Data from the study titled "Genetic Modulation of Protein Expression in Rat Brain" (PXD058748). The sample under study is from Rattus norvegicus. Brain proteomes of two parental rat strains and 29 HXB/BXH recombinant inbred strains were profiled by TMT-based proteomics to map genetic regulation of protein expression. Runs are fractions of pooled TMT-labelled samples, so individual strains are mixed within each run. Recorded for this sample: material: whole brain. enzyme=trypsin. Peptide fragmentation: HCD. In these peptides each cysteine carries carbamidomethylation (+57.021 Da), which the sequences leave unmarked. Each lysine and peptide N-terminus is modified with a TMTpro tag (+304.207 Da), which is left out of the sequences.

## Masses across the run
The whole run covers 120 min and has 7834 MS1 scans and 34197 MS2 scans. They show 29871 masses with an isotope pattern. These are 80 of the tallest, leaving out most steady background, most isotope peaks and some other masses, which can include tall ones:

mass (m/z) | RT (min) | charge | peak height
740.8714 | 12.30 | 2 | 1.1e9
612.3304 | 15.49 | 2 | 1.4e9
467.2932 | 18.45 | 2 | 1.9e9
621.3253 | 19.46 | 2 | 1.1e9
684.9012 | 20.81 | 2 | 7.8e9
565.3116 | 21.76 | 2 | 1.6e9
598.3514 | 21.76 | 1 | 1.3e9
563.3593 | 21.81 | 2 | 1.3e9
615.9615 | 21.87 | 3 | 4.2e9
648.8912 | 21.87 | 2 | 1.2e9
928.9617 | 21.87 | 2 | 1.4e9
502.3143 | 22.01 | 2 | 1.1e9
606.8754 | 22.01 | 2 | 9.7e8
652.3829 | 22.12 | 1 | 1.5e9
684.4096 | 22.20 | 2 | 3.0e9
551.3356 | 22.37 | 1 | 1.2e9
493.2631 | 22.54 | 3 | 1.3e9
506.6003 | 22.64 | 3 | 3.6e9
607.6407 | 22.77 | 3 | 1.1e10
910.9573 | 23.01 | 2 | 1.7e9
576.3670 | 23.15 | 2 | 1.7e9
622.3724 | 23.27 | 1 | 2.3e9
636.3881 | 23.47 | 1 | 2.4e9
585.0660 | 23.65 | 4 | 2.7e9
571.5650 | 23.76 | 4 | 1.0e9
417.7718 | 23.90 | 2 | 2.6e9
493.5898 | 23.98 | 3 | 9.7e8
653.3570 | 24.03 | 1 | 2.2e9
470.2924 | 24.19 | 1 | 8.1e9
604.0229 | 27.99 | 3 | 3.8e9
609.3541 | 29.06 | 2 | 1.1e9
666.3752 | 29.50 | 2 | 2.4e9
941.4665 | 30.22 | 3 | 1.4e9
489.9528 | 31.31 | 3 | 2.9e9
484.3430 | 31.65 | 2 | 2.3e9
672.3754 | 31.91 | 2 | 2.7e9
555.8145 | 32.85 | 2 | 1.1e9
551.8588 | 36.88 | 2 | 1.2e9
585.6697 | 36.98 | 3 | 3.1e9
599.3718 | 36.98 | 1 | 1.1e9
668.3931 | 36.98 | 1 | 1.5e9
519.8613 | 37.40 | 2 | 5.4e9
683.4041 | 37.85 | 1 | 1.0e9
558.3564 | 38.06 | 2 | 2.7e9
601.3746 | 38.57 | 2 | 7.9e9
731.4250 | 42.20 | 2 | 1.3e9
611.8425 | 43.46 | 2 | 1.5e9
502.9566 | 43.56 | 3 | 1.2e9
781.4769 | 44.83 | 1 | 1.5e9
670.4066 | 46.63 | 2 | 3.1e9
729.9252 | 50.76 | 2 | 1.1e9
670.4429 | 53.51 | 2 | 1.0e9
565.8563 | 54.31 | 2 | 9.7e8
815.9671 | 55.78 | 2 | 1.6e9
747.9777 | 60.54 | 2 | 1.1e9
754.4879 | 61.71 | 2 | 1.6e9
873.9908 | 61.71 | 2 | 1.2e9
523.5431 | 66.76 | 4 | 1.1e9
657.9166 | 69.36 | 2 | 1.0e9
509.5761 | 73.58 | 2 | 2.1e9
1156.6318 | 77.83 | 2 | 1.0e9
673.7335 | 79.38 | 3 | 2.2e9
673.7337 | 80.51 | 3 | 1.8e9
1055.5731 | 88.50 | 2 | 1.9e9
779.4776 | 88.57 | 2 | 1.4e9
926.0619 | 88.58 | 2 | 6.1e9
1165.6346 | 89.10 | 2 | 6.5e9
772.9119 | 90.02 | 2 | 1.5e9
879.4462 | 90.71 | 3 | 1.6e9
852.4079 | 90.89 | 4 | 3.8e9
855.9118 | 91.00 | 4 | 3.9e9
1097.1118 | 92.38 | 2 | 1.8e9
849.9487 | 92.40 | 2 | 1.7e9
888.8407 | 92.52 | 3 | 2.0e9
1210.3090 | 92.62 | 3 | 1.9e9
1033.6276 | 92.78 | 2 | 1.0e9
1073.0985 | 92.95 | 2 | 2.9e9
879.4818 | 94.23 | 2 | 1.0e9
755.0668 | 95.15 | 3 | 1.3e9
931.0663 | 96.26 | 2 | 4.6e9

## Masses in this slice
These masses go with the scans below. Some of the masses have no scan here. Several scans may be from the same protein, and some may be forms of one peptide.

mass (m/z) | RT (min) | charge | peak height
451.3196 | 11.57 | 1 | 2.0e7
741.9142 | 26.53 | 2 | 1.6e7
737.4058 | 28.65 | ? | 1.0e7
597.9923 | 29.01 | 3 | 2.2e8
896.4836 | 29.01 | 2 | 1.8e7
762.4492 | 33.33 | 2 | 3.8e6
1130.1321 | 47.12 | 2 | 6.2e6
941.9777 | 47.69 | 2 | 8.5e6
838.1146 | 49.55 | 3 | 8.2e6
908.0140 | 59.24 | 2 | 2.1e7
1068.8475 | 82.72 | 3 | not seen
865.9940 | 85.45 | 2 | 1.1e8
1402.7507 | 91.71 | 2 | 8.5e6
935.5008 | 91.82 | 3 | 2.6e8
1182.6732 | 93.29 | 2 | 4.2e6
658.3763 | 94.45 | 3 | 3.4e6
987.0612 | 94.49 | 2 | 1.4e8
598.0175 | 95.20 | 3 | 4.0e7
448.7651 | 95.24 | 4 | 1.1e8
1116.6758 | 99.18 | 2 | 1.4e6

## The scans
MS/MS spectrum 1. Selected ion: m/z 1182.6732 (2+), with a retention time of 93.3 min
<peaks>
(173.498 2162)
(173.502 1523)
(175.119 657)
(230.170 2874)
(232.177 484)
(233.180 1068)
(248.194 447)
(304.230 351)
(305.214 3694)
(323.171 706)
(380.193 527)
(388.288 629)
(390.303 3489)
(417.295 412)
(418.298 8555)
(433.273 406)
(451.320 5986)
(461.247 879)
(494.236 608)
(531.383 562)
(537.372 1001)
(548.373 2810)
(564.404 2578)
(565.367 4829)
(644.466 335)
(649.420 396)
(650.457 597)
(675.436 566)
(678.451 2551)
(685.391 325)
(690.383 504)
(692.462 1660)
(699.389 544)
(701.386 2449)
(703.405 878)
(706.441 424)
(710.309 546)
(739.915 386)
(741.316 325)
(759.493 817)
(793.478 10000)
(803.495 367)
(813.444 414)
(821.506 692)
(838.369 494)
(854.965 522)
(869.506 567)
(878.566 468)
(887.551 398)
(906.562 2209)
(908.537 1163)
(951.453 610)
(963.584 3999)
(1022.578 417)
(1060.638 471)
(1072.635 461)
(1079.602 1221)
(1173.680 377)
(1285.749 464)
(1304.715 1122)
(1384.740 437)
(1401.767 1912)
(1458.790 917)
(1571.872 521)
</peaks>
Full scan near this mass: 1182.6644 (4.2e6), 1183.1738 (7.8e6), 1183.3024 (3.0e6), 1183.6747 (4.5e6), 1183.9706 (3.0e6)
Candidates: {"LFLDLGPPQGNSEQIK": "very high, 99%"}
Source protein: non-specific serine/threonine protein kinase (Lmtk3, F1LSB5)
Ion assignments: y1 451.320, y2 564.404, y3 692.462, y4 821.506, y5 908.537, y6 1022.578, y7 1079.602, y9 1304.715, y10 1401.767, y10++ 701.386, y11 1458.790, y12 1571.872, b1 418.298, b2 565.367, b3 678.451, b4 793.478, b5 906.562, b6 963.584, b7 1060.638, b9 1285.749, y3-NH3 675.436, y4-H2O 803.495, y10-NH3 1384.740, a1 390.303, a2 537.372, a3 650.457, a5 878.566, p-H2O++ 1173.680, int. PPQ 323.171, int. GPPQ 380.193, int. PPQGN 494.236, cleaved tag 305.214

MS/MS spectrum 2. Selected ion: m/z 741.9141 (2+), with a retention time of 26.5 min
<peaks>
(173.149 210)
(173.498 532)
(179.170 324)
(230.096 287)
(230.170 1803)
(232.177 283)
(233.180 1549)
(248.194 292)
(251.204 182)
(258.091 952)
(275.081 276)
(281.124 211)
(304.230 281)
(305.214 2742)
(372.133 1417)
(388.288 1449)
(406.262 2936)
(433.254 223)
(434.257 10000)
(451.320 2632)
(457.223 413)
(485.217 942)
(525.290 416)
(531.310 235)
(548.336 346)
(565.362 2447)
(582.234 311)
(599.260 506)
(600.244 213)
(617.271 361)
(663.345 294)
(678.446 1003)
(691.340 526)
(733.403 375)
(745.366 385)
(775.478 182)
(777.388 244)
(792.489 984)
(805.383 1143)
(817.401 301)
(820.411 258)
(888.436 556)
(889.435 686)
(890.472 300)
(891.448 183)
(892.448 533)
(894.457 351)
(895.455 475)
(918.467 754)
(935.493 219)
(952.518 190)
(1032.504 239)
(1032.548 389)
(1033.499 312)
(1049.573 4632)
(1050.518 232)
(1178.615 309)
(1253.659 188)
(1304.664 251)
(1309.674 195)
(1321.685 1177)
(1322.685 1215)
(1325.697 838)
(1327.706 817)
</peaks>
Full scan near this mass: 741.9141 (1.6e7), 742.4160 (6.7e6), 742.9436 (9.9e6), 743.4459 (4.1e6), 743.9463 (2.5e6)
Candidates: {"EPCNLNK": "very high, 99%"}
Source protein: Thrombospondin type-1 domain-containing protein 7A (Thsd7a, F1MA97)
Ion assignments: y1 451.320, y2 565.362, y3 678.446, y4 792.489, y5 952.518, y6 1049.573, y6++ 525.290, b1 434.257, b2 531.310, b3 691.340, b4 805.383, b5 918.467, b6 1032.504, y2-NH3 548.336, y5-NH3 935.493, y6-NH3 1032.548, a1 406.262, a3 663.345, a4 777.388, a5 890.472, p-NH3++ 733.403, int. PC-CO 230.096, int. PC 258.091, int. CN 275.081, int. PCN 372.133, int. PCNL 485.217, int. PCNLN 599.260, cleaved tag 305.214

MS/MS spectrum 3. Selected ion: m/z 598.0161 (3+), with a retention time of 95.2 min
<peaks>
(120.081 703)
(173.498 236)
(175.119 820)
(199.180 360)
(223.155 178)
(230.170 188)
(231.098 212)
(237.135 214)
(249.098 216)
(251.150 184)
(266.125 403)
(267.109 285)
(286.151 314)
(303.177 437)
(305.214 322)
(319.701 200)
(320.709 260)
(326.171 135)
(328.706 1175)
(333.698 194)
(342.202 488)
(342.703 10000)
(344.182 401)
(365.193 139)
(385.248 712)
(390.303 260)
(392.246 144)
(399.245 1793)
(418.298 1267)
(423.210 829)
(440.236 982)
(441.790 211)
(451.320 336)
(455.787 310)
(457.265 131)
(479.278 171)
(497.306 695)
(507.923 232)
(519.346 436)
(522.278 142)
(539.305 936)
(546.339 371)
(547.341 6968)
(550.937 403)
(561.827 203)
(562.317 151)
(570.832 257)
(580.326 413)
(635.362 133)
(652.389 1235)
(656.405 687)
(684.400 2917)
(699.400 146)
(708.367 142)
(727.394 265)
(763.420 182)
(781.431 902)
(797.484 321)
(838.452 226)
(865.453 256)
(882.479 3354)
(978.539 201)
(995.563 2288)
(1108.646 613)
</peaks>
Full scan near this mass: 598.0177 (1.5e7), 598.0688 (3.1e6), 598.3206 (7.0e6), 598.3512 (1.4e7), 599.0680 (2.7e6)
Candidates: {"LEHLITELVHQR": "very high, 99%"}
Source protein: Cytoplasmic dynein 1 heavy chain 1 (Dync1h1, P38650)
Ion assignments: y1 175.119, y2 303.177, y3 440.236, y4 539.305, y5 652.389, y6 781.431, y7 882.479, y8 995.563, y9 1108.646, b1 418.298, b2 547.341, b3 684.400, b3++ 342.703, b4 797.484, b4++ 399.245, b5++ 455.787, b7++ 570.832, y2-NH3 286.151, y3-NH3 423.210, y4-NH3 522.278, y5-NH3 635.362, y6-H2O 763.420, y7-NH3 865.453, y8-NH3 978.539, b3-H2O++ 333.698, b6-H2O++ 497.306, b7-H2O++ 561.827, a1 390.303, a2 519.346, a3 656.405, int. HL-CO 223.155, int. TE 231.098, int. VH 237.135, int. EH-H2O 249.098, int. HL 251.150, int. HQ 266.125, int. EH 267.109, int. ITE-H2O 326.171, int. ELV 342.202, int. ITE 344.182, int. VHQ 365.193, int. LITE 457.265, cleaved tag 305.214

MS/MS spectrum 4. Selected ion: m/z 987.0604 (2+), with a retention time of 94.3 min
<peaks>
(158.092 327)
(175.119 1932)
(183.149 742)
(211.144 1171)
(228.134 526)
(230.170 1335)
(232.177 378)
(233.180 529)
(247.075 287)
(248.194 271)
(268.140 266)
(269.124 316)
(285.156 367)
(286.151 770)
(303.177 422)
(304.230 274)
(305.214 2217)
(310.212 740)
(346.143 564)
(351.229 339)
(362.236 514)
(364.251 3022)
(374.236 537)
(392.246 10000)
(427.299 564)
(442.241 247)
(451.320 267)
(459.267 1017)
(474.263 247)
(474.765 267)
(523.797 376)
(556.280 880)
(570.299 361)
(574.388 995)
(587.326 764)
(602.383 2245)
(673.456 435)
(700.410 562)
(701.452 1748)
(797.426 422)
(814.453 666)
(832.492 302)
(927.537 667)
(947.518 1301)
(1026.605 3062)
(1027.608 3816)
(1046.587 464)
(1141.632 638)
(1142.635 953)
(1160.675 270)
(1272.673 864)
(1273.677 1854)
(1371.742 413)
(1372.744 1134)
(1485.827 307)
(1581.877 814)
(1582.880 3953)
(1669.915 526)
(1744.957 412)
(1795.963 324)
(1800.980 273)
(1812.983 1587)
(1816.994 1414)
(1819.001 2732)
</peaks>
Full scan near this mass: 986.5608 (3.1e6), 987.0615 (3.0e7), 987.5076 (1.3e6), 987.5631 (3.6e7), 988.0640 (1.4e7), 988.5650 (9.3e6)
Candidates: {"SPLVMDVLNIQGVQR": "very high, 99%"}
Source protein: Cytoplasmic dynein 1 heavy chain 1 (Dync1h1, P38650)
Ion assignments: y1 175.119, y2 303.177, y4 459.267, y5 587.326, y6 700.410, y7 814.453, y8 927.537, y9 1026.605, y10 1141.632, y11 1272.673, y12 1371.742, y14 1581.877, b1 392.246, b3 602.383, b4 701.452, b5 832.492, b6 947.518, b7 1046.587, y1-NH3 158.092, y2-NH3 286.151, y4-NH3 442.241, y5-NH3 570.299, y7-NH3 797.426, a1 364.251, a3 574.388, a4 673.456, int. PL-CO 183.149, int. PL 211.144, int. LN 228.134, int. MD 247.075, int. QGV 285.156, int. PLV 310.212, int. VMD 346.143, int. PLVMD 556.280, cleaved tag 305.214, y9 isotope 1027.608

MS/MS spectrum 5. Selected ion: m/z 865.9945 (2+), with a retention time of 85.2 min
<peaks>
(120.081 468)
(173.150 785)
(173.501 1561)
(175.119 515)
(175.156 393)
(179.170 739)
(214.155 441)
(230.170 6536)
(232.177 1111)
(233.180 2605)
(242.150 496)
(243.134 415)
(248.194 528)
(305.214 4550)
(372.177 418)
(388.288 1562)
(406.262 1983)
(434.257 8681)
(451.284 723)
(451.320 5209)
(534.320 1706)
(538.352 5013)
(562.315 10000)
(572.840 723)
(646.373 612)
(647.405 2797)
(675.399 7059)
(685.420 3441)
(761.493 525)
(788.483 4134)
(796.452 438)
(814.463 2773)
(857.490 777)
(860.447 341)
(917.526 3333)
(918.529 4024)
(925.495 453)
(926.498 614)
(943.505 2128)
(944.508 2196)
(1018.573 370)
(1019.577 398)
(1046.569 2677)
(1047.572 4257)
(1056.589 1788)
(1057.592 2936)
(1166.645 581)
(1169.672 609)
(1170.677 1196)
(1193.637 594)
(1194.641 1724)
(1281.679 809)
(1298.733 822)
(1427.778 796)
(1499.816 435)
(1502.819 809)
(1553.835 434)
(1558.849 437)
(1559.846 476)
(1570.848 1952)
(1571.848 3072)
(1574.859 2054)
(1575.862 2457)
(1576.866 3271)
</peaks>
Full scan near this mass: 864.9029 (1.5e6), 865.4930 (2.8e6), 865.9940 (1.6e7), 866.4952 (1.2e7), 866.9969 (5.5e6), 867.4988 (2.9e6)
Candidates: {"EQILEEFSK": "very high, 99%"}
Source protein: Heterogeneous nuclear ribonucleoprotein Q (Syncrip, M0R735)
Ion assignments: y1 451.320, y2 538.352, y3 685.420, y4 814.463, y5 943.505, y6 1056.589, y7 1169.672, b1 434.257, b2 562.315, b3 675.399, b4 788.483, b5 917.526, b6 1046.569, b7 1193.637, y4-H2O 796.452, y5-H2O 925.495, a1 406.262, a2 534.320, a3 647.405, a6 1018.573, int. QI-CO 214.155, int. QI 242.150, int. LE 243.134, int. LEE 372.177, immonium F 120.081, cleaved tag 305.214, y5 isotope 944.508, a6 isotope 1019.577

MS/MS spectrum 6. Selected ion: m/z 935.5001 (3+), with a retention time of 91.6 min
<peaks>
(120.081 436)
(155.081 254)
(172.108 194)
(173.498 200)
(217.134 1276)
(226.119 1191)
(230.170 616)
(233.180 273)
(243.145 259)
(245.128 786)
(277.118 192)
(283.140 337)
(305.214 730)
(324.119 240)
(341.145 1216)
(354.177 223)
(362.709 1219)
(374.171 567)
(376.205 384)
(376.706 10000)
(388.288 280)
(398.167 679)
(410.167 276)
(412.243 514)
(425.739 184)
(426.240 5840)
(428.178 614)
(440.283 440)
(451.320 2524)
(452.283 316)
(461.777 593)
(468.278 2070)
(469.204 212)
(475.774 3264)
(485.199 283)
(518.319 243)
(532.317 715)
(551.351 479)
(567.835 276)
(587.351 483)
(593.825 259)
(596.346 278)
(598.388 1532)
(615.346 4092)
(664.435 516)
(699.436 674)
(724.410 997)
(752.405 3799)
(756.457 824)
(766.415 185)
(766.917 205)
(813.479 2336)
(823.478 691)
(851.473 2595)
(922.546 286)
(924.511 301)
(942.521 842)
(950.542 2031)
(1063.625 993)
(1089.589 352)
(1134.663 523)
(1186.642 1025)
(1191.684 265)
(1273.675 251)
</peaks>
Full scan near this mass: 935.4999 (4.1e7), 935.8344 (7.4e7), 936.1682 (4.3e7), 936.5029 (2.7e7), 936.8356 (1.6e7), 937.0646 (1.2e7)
Candidates: {"YFHVVIAGPQDSPFEGGTFK": "very high, 99%"}
Source protein: Ubiquitin-conjugating enzyme E2 N (Ube2n, Q9EQX9)
Ion assignments: y1 451.320, y2 598.388, y3 699.436, y4 756.457, y5 813.479, y6 942.521, y7 1089.589, y8 1186.642, y8++ 593.825, y9 1273.675, b1 468.278, b2 615.346, b3 752.405, b3++ 376.706, b4 851.473, b4++ 426.240, b5 950.542, b5++ 475.774, b6 1063.625, b6++ 532.317, b7 1134.663, b7++ 567.835, b8 1191.684, b8++ 596.346, b11++ 766.415, y6-H2O 924.511, a1 440.283, a2 587.351, a3 724.410, a4 823.478, a5 922.546, int. GP 155.081, int. PF-CO 217.134, int. PQ 226.119, int. PF 245.128, int. FE 277.118, int. GPQ 283.140, int. PQD 341.145, int. AGPQ 354.177, int. PFE 374.171, int. GPQD 398.167, int. PQDS 428.178, immonium F 120.081, cleaved tag 305.214, b11++ isotope 766.917

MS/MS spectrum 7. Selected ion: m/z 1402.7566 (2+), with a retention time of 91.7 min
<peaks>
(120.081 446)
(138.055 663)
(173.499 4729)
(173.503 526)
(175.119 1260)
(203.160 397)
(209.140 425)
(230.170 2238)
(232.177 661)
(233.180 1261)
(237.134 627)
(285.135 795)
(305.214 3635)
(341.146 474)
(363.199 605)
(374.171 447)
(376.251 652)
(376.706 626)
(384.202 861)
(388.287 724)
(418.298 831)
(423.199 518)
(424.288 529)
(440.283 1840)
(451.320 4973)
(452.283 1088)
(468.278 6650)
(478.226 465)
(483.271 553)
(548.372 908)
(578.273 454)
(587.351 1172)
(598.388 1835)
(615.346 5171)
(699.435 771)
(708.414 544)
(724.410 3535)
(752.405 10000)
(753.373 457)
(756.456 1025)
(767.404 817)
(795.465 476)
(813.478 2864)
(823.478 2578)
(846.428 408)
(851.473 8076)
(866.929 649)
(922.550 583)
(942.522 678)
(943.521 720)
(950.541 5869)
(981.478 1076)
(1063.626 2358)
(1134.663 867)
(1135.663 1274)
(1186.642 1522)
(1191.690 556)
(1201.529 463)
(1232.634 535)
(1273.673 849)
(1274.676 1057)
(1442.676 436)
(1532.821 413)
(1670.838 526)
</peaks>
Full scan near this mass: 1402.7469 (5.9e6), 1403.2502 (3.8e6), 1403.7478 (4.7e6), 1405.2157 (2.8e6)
The same neutral mass as scan 6, in a different charge state and at about the same time. Recurring here: that scan's y1, y2, y3, y4, y5, y6, y8 and y9.
Candidates: {"YFHVVIAGPQDSPFEGGTFK": "high, 90%"}
Source protein: Ubiquitin-conjugating enzyme E2 N (Ube2n, Q9EQX9)
Ion assignments: y1 451.320, y2 598.388, y3 699.435, y4 756.456, y5 813.478, y6 942.522, y8 1186.642, y9 1273.673, y13 1670.838, b1 468.278, b2 615.346, b3 752.405, b4 851.473, b5 950.541, b6 1063.626, b7 1134.663, b8 1191.690, y5-H2O 795.465, a1 440.283, a2 587.351, a3 724.410, a4 823.478, a5 922.550, int. HV-CO 209.140, int. HV 237.134, int. FH 285.135, int. PQD 341.146, int. PFE 374.171, int. FHV 384.202, int. FHVV 483.271, immonium F 120.081, cleaved tag 305.214, y6 isotope 943.521, y9 isotope 1274.676

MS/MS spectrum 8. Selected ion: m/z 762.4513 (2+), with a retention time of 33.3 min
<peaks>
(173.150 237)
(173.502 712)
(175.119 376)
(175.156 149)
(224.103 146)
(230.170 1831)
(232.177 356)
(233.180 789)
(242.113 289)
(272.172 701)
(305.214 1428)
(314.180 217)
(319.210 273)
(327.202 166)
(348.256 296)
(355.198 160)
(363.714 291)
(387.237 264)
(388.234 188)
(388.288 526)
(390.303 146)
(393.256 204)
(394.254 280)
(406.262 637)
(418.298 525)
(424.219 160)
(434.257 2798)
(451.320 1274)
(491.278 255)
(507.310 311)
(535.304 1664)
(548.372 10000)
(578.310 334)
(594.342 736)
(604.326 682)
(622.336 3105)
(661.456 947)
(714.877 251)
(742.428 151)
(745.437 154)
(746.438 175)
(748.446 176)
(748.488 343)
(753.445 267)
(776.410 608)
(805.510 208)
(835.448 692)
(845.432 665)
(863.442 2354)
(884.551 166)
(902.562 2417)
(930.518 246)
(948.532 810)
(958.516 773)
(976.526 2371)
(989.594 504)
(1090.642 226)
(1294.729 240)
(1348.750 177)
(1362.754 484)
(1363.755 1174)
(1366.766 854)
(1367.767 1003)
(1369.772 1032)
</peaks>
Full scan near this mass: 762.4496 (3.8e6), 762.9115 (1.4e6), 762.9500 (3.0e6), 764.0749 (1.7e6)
Candidates: {"ETSPGSLPK": "very high, 99%"}
Source protein: Probable ATP-dependent RNA helicase DDX20 (Ddx20, F1MAM8)
Ion assignments: y1 451.320, y2 548.372, y3 661.456, y4 748.488, y5 805.510, y6 902.562, y7 989.594, y8 1090.642, b1 434.257, b2 535.304, b3 622.336, b5 776.410, b6 863.442, b7 976.526, y5-H2O++ 394.254, y6-H2O 884.551, b3-H2O 604.326, b6-H2O 845.432, b7-H2O 958.516, a1 406.262, a2 507.310, a3 594.342, a6 835.448, a7 948.532, p-H2O++ 753.445, int. SPG-H2O 224.103, int. SPG 242.113, int. PGSL 355.198, cleaved tag 305.214

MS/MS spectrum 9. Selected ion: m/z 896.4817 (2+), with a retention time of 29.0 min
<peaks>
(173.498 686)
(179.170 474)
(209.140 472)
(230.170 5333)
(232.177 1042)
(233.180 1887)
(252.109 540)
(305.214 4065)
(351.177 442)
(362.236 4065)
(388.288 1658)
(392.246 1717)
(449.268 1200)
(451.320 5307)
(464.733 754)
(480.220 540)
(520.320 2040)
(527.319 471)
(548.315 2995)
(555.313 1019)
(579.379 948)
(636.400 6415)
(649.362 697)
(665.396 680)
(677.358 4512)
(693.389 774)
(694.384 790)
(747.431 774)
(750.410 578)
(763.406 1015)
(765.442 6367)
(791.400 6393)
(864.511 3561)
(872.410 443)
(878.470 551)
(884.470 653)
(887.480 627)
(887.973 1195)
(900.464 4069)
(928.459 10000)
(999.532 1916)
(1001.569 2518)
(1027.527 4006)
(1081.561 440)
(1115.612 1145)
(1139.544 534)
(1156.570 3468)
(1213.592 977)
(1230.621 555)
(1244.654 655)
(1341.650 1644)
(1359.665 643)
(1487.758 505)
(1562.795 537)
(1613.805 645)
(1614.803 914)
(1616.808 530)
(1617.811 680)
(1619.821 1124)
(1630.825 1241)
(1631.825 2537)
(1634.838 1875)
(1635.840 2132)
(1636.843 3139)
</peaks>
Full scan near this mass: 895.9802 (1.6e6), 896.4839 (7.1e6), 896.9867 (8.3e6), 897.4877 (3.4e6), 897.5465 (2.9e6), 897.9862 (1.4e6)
Candidates: {"GWENHVEGQK": "very high, 99%"}
Source protein: Cytoplasmic dynein 1 heavy chain 1 (Dync1h1, P38650)
Ion assignments: y1 451.320, y2 579.379, y3 636.400, y4 765.442, y5 864.511, y6 1001.569, y7 1115.612, y8 1244.654, b1 362.236, b2 548.315, b3 677.358, b4 791.400, b5 928.459, b5++ 464.733, b6 1027.527, b7 1156.570, b8 1213.592, b9 1341.650, y4-H2O 747.431, b7-NH3 1139.544, a2 520.320, a3 649.362, a4 763.406, a5 900.464, a6 999.532, p-H2O++ 887.480, p-NH3++ 887.973, int. NH 252.109, int. NHV 351.177, int. ENHV 480.220, cleaved tag 305.214

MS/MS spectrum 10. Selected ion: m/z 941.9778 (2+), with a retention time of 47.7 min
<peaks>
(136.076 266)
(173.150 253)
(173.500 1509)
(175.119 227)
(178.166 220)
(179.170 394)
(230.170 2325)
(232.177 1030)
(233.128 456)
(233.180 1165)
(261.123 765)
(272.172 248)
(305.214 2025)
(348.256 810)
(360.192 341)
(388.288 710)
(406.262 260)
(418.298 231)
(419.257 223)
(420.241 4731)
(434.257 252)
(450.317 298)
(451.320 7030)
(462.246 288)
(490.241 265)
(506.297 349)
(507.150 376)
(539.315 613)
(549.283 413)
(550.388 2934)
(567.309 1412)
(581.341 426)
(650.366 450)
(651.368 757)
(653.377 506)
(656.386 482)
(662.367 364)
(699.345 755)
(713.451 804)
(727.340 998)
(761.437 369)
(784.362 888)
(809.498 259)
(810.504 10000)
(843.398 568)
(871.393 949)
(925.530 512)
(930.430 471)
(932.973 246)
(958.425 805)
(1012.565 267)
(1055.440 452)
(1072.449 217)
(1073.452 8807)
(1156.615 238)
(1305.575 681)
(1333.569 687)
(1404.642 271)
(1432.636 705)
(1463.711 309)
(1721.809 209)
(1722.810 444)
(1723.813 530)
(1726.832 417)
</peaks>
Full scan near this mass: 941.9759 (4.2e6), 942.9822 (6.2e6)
Candidates: {"DFCGSSDPYVK": "very high, 99%"}
Source protein: Synaptotagmin-6 (Syt6, Q62746)
Ion assignments: y1 451.320, y2 550.388, y3 713.451, y4 810.504, y5 925.530, y6 1012.565, y8 1156.615, y10 1463.711, b1 420.241, b2 567.309, b3 727.340, b4 784.362, b5 871.393, b6 958.425, b7 1073.452, b9 1333.569, b10 1432.636, b7-H2O 1055.440, a2 539.315, a3 699.345, a5 843.398, a6 930.430, a9 1305.575, a10 1404.642, p-H2O++ 932.973, int. PY-CO 233.128, int. PY 261.123, int. PYV 360.192, immonium Y 136.076, cleaved tag 305.214

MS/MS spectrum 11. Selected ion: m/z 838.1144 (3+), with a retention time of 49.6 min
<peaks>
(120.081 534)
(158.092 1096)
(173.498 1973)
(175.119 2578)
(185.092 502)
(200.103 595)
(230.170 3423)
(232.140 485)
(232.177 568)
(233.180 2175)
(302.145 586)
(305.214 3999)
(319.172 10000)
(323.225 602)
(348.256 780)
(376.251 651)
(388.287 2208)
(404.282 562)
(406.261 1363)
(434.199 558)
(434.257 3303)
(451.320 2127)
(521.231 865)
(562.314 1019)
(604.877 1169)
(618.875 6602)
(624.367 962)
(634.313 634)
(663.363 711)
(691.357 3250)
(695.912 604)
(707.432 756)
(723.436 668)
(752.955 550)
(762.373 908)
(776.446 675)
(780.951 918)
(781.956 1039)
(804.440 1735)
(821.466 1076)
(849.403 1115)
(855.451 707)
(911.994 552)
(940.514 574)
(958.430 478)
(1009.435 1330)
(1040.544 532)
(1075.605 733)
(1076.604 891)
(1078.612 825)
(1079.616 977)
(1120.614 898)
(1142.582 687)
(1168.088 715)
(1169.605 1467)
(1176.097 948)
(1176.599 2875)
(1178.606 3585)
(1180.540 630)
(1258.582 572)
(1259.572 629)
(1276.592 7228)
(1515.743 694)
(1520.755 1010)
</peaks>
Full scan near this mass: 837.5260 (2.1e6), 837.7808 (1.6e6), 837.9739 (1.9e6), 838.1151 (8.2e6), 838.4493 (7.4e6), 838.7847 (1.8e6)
Candidates: {"EQELKPGLCSGALSDSGR": "very high, 99%"}
Source protein: Leucine zipper putative tumor suppressor 1 (Lzts1, Q8CFC9)
Ion assignments: y1 175.119, y2 232.140, y3 319.172, y4 434.199, y5 521.231, y6 634.313, y8 762.373, y9 849.403, y10 1009.435, y13 1276.592, b1 434.257, b2 562.314, b3 691.357, b4 804.440, b5++ 618.875, b7++ 695.912, b17++ 1169.605, y1-NH3 158.092, y3-NH3 302.145, y13-H2O 1258.582, y13-NH3 1259.572, a1 406.261, a3 663.363, a4 776.446, cleaved tag 305.214

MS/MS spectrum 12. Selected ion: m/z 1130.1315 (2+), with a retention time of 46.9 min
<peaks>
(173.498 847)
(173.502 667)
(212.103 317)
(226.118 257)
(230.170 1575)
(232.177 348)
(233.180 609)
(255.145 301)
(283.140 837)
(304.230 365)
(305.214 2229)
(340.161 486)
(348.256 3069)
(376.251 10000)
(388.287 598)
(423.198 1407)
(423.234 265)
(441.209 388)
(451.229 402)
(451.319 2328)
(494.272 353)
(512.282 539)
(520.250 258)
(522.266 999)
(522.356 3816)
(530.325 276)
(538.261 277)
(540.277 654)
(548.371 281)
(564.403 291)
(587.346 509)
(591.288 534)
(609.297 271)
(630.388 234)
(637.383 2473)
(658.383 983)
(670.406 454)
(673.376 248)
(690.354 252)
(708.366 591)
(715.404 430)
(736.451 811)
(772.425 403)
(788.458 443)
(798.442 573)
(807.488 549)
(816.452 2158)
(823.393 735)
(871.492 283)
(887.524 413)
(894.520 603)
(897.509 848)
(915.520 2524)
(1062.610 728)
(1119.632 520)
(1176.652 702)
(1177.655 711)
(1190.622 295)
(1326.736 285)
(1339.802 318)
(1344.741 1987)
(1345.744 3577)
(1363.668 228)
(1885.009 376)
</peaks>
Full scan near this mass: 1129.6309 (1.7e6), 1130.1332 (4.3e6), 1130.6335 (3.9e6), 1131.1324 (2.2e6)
Candidates: {"APGGAGTVPAGGPASAVDAK": "very high, 99%"}
Source protein: non-specific serine/threonine protein kinase (Lmtk3, F1LSB5)
Ion assignments: y1 451.319, y2 522.356, y3 637.383, y4 736.451, y5 807.488, y6 894.520, y8 1062.610, y9 1119.632, y10 1176.652, y12 1344.741, b1 376.251, b3 530.325, b4 587.346, b5 658.383, b6 715.404, b7 816.452, b8 915.520, y12-H2O 1326.736, b7-H2O 798.442, b8-H2O 897.509, a1 348.256, a5 630.388, a7 788.458, a8 887.524, int. PGG 212.103, int. PAG 226.118, int. PGGA 283.140, int. PGGAG 340.161, int. PGGAGT 441.209, int. PAGGPA 451.229, cleaved tag 305.214, y10 isotope 1177.655

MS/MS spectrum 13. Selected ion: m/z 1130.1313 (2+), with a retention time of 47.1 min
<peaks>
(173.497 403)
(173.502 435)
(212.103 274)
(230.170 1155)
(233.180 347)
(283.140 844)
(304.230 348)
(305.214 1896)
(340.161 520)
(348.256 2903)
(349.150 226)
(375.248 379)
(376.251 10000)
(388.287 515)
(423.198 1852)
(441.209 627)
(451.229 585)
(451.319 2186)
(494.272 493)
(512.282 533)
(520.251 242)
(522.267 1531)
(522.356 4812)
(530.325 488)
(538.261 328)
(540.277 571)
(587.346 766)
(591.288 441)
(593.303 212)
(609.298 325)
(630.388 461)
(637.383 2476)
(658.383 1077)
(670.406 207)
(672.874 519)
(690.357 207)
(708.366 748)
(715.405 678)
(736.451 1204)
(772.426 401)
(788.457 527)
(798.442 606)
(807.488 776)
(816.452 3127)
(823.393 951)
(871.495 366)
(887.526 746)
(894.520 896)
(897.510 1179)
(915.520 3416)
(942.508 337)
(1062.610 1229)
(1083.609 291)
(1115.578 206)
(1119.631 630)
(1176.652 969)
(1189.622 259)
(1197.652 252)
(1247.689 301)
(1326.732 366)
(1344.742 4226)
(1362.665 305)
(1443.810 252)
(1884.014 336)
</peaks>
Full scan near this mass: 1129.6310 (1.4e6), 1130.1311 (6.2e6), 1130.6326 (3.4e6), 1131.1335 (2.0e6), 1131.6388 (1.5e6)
Same precursor as scan 12 and at about the same time. Shared peaks include scan 12's y3, y4, y5, y6, y8, y9, y10 and y12.
Candidates: {"APGGAGTVPAGGPASAVDAK": "very high, 99%"}
Source protein: non-specific serine/threonine protein kinase (Lmtk3, F1LSB5)
Ion assignments: y1 451.319, y2 522.356, y3 637.383, y4 736.451, y5 807.488, y6 894.520, y8 1062.610, y9 1119.631, y10 1176.652, y11 1247.689, y12 1344.742, y12++ 672.874, y13 1443.810, y19 1884.014, y19++ 942.508, b1 376.251, b3 530.325, b4 587.346, b5 658.383, b6 715.405, b7 816.452, b8 915.520, b10 1083.609, b12 1197.652, y12-H2O 1326.732, b7-H2O 798.442, b8-H2O 897.510, a1 348.256, a5 630.388, a7 788.457, a8 887.526, int. PGG 212.103, int. PGGA 283.140, int. PGGAG 340.161, int. PGGAGT 441.209, int. PAGGPA 451.229, cleaved tag 305.214

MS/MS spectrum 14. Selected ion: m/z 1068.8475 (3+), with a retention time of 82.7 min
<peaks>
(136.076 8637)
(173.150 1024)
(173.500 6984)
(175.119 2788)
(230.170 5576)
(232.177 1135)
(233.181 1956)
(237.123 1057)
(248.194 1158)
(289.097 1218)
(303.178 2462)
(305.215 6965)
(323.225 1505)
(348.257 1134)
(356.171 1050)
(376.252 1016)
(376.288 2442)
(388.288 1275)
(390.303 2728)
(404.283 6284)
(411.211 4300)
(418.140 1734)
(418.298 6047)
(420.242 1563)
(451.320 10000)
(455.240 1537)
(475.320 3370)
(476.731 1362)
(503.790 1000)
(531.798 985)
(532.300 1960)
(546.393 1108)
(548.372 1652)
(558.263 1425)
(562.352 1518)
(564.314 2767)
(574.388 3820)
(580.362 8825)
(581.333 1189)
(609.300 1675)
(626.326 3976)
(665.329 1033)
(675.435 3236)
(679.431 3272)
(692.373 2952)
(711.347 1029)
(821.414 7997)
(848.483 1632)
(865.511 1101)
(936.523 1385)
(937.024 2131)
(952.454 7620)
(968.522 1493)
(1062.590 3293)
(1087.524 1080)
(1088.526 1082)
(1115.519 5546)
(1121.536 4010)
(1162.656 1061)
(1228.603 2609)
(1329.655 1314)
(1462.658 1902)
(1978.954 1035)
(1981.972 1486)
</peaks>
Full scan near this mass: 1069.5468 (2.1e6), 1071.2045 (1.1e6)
Candidates: {"VCQEMYLTYGDGEEVGGM(ox)WVEK": "very high, 99%"}
Source protein: a variant or close relative of Cytoplasmic dynein 1 heavy chain 1 (Dync1h1, P38650)
Ion assignments: y1 451.320, y2 580.362, y3 679.431, y4 865.511, b1 404.283, b2 564.314, b3 692.373, b4 821.414, b5 952.454, b6 1115.519, b7 1228.603, b8 1329.655, y2-H2O 562.352, y4-NH3 848.483, y7-CH4SO 1062.590, a1 376.288, a6 1087.524, int. CQ 289.097, int. CQE 418.140, immonium Y 136.076, cleaved tag 305.215, a6 isotope 1088.526

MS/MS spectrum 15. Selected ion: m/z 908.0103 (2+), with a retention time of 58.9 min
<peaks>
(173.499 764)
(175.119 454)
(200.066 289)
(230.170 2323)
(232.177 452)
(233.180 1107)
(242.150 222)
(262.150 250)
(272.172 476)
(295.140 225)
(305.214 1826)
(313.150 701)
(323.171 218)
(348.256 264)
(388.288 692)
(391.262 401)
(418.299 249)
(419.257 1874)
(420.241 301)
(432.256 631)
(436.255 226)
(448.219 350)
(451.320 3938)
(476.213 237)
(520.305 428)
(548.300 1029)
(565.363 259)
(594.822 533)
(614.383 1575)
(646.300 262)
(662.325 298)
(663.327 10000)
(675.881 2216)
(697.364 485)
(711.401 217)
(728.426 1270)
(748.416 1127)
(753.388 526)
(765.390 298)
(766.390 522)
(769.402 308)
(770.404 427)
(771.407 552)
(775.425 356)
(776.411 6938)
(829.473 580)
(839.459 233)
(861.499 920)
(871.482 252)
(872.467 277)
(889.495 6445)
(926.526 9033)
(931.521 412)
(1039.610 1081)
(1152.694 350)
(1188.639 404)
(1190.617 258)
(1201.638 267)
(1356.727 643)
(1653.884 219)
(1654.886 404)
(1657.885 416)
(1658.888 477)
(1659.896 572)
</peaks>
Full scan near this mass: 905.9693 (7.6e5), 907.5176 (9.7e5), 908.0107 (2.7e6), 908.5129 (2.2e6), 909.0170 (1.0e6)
Candidates: {"NEDIIPTNYK": "very high, 99%"}
Source protein: Peroxisomal membrane protein PMP34 (Slc25a17, B2GUY8)
Ion assignments: y1 451.320, y2 614.383, y3 728.426, y4 829.473, y5 926.526, y6 1039.610, y6++ 520.305, y7 1152.694, b1 419.257, b2 548.300, b3 663.327, b4 776.411, b5 889.495, b8 1201.638, y3-NH3 711.401, b3-NH3 646.300, b5-H2O 871.482, b5-NH3 872.467, a1 391.262, a4 748.416, a5 861.499, int. PTN-H2O 295.140, int. PTN 313.150, int. PTNY 476.213, cleaved tag 305.214

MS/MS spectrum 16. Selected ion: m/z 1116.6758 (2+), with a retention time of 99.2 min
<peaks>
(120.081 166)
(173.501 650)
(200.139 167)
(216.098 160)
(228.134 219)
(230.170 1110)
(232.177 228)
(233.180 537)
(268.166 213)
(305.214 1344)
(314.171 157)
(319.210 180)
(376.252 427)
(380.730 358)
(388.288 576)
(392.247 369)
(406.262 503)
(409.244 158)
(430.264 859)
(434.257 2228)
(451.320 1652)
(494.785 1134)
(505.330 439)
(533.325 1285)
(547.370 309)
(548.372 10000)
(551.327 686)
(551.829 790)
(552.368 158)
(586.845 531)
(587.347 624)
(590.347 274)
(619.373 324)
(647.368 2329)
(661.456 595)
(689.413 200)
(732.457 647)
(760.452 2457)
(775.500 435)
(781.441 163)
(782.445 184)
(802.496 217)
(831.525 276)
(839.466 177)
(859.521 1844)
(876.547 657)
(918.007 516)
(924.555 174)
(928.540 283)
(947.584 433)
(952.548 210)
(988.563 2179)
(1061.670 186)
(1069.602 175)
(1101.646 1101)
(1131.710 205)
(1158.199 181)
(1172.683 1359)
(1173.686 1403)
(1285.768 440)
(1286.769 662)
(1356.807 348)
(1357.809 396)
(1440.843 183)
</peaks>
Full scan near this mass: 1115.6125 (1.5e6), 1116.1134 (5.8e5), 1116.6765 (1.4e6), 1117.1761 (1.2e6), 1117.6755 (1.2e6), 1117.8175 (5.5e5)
Candidates: {"EVNLVELALATNIPK": "very high, 99%"}
Source protein: TAF6-like RNA polymerase II p300/CBP-associated factor-associated factor 65 kDa subunit 6L (Taf6l, A0A9K3Y8B8)
Ion assignments: y1 451.320, y2 548.372, y3 661.456, y4 775.500, y5 876.547, y6 947.584, y8 1131.710, b1 434.257, b2 533.325, b3 647.368, b4 760.452, b5 859.521, b6 988.563, b7 1101.646, b8 1172.683, b9 1285.768, b10 1356.807, a1 406.262, a2 505.330, a3 619.373, a4 732.457, a5 831.525, int. NL-CO 200.139, int. TN 216.098, int. NL 228.134, int. ELA 314.171, cleaved tag 305.214, b8 isotope 1173.686, b9 isotope 1286.769, b10 isotope 1357.809

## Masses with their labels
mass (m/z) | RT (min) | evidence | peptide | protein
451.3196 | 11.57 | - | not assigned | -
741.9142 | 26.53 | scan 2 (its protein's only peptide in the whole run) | EPCNLNK | Thsd7a (rests on one peptide)
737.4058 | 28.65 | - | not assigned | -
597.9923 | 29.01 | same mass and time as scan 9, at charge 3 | GWENHVEGQK | Dync1h1
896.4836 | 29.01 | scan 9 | GWENHVEGQK | Dync1h1
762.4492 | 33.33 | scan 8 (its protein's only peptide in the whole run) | ETSPGSLPK | Ddx20 (rests on one peptide)
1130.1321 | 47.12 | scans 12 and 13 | APGGAGTVPAGGPASAVDAK | Lmtk3
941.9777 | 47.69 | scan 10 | DFCGSSDPYVK | Syt6
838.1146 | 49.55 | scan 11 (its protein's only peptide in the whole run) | EQELKPGLCSGALSDSGR | Lzts1 (rests on one peptide)
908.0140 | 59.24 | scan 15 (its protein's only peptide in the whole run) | NEDIIPTNYK | Slc25a17 (rests on one peptide)
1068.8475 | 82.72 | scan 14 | VCQEMYLTYGDGEEVGGM(ox)WVEK | a variant or close relative of Dync1h1
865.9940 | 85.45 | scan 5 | EQILEEFSK | Syncrip
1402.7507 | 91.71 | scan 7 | YFHVVIAGPQDSPFEGGTFK | Ube2n
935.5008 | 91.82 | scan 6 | YFHVVIAGPQDSPFEGGTFK | Ube2n
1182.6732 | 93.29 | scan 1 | LFLDLGPPQGNSEQIK | Lmtk3
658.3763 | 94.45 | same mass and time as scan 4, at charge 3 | SPLVMDVLNIQGVQR | Dync1h1
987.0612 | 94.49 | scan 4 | SPLVMDVLNIQGVQR | Dync1h1
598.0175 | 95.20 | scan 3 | LEHLITELVHQR | Dync1h1
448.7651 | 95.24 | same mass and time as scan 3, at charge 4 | LEHLITELVHQR | Dync1h1
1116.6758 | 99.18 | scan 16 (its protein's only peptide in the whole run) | EVNLVELALATNIPK | Taf6l (rests on one peptide)

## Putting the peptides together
- Scans 1, 12 and 13: 2 peptides of non-specific serine/threonine protein kinase (Lmtk3, F1LSB5). These scans cover residues 1115-1134 and 1207-1222 of its 1450 residues.
- Scans 3, 4, 9 and 14: 4 peptides of Cytoplasmic dynein 1 heavy chain 1 (Dync1h1, P38650) or of its close relatives.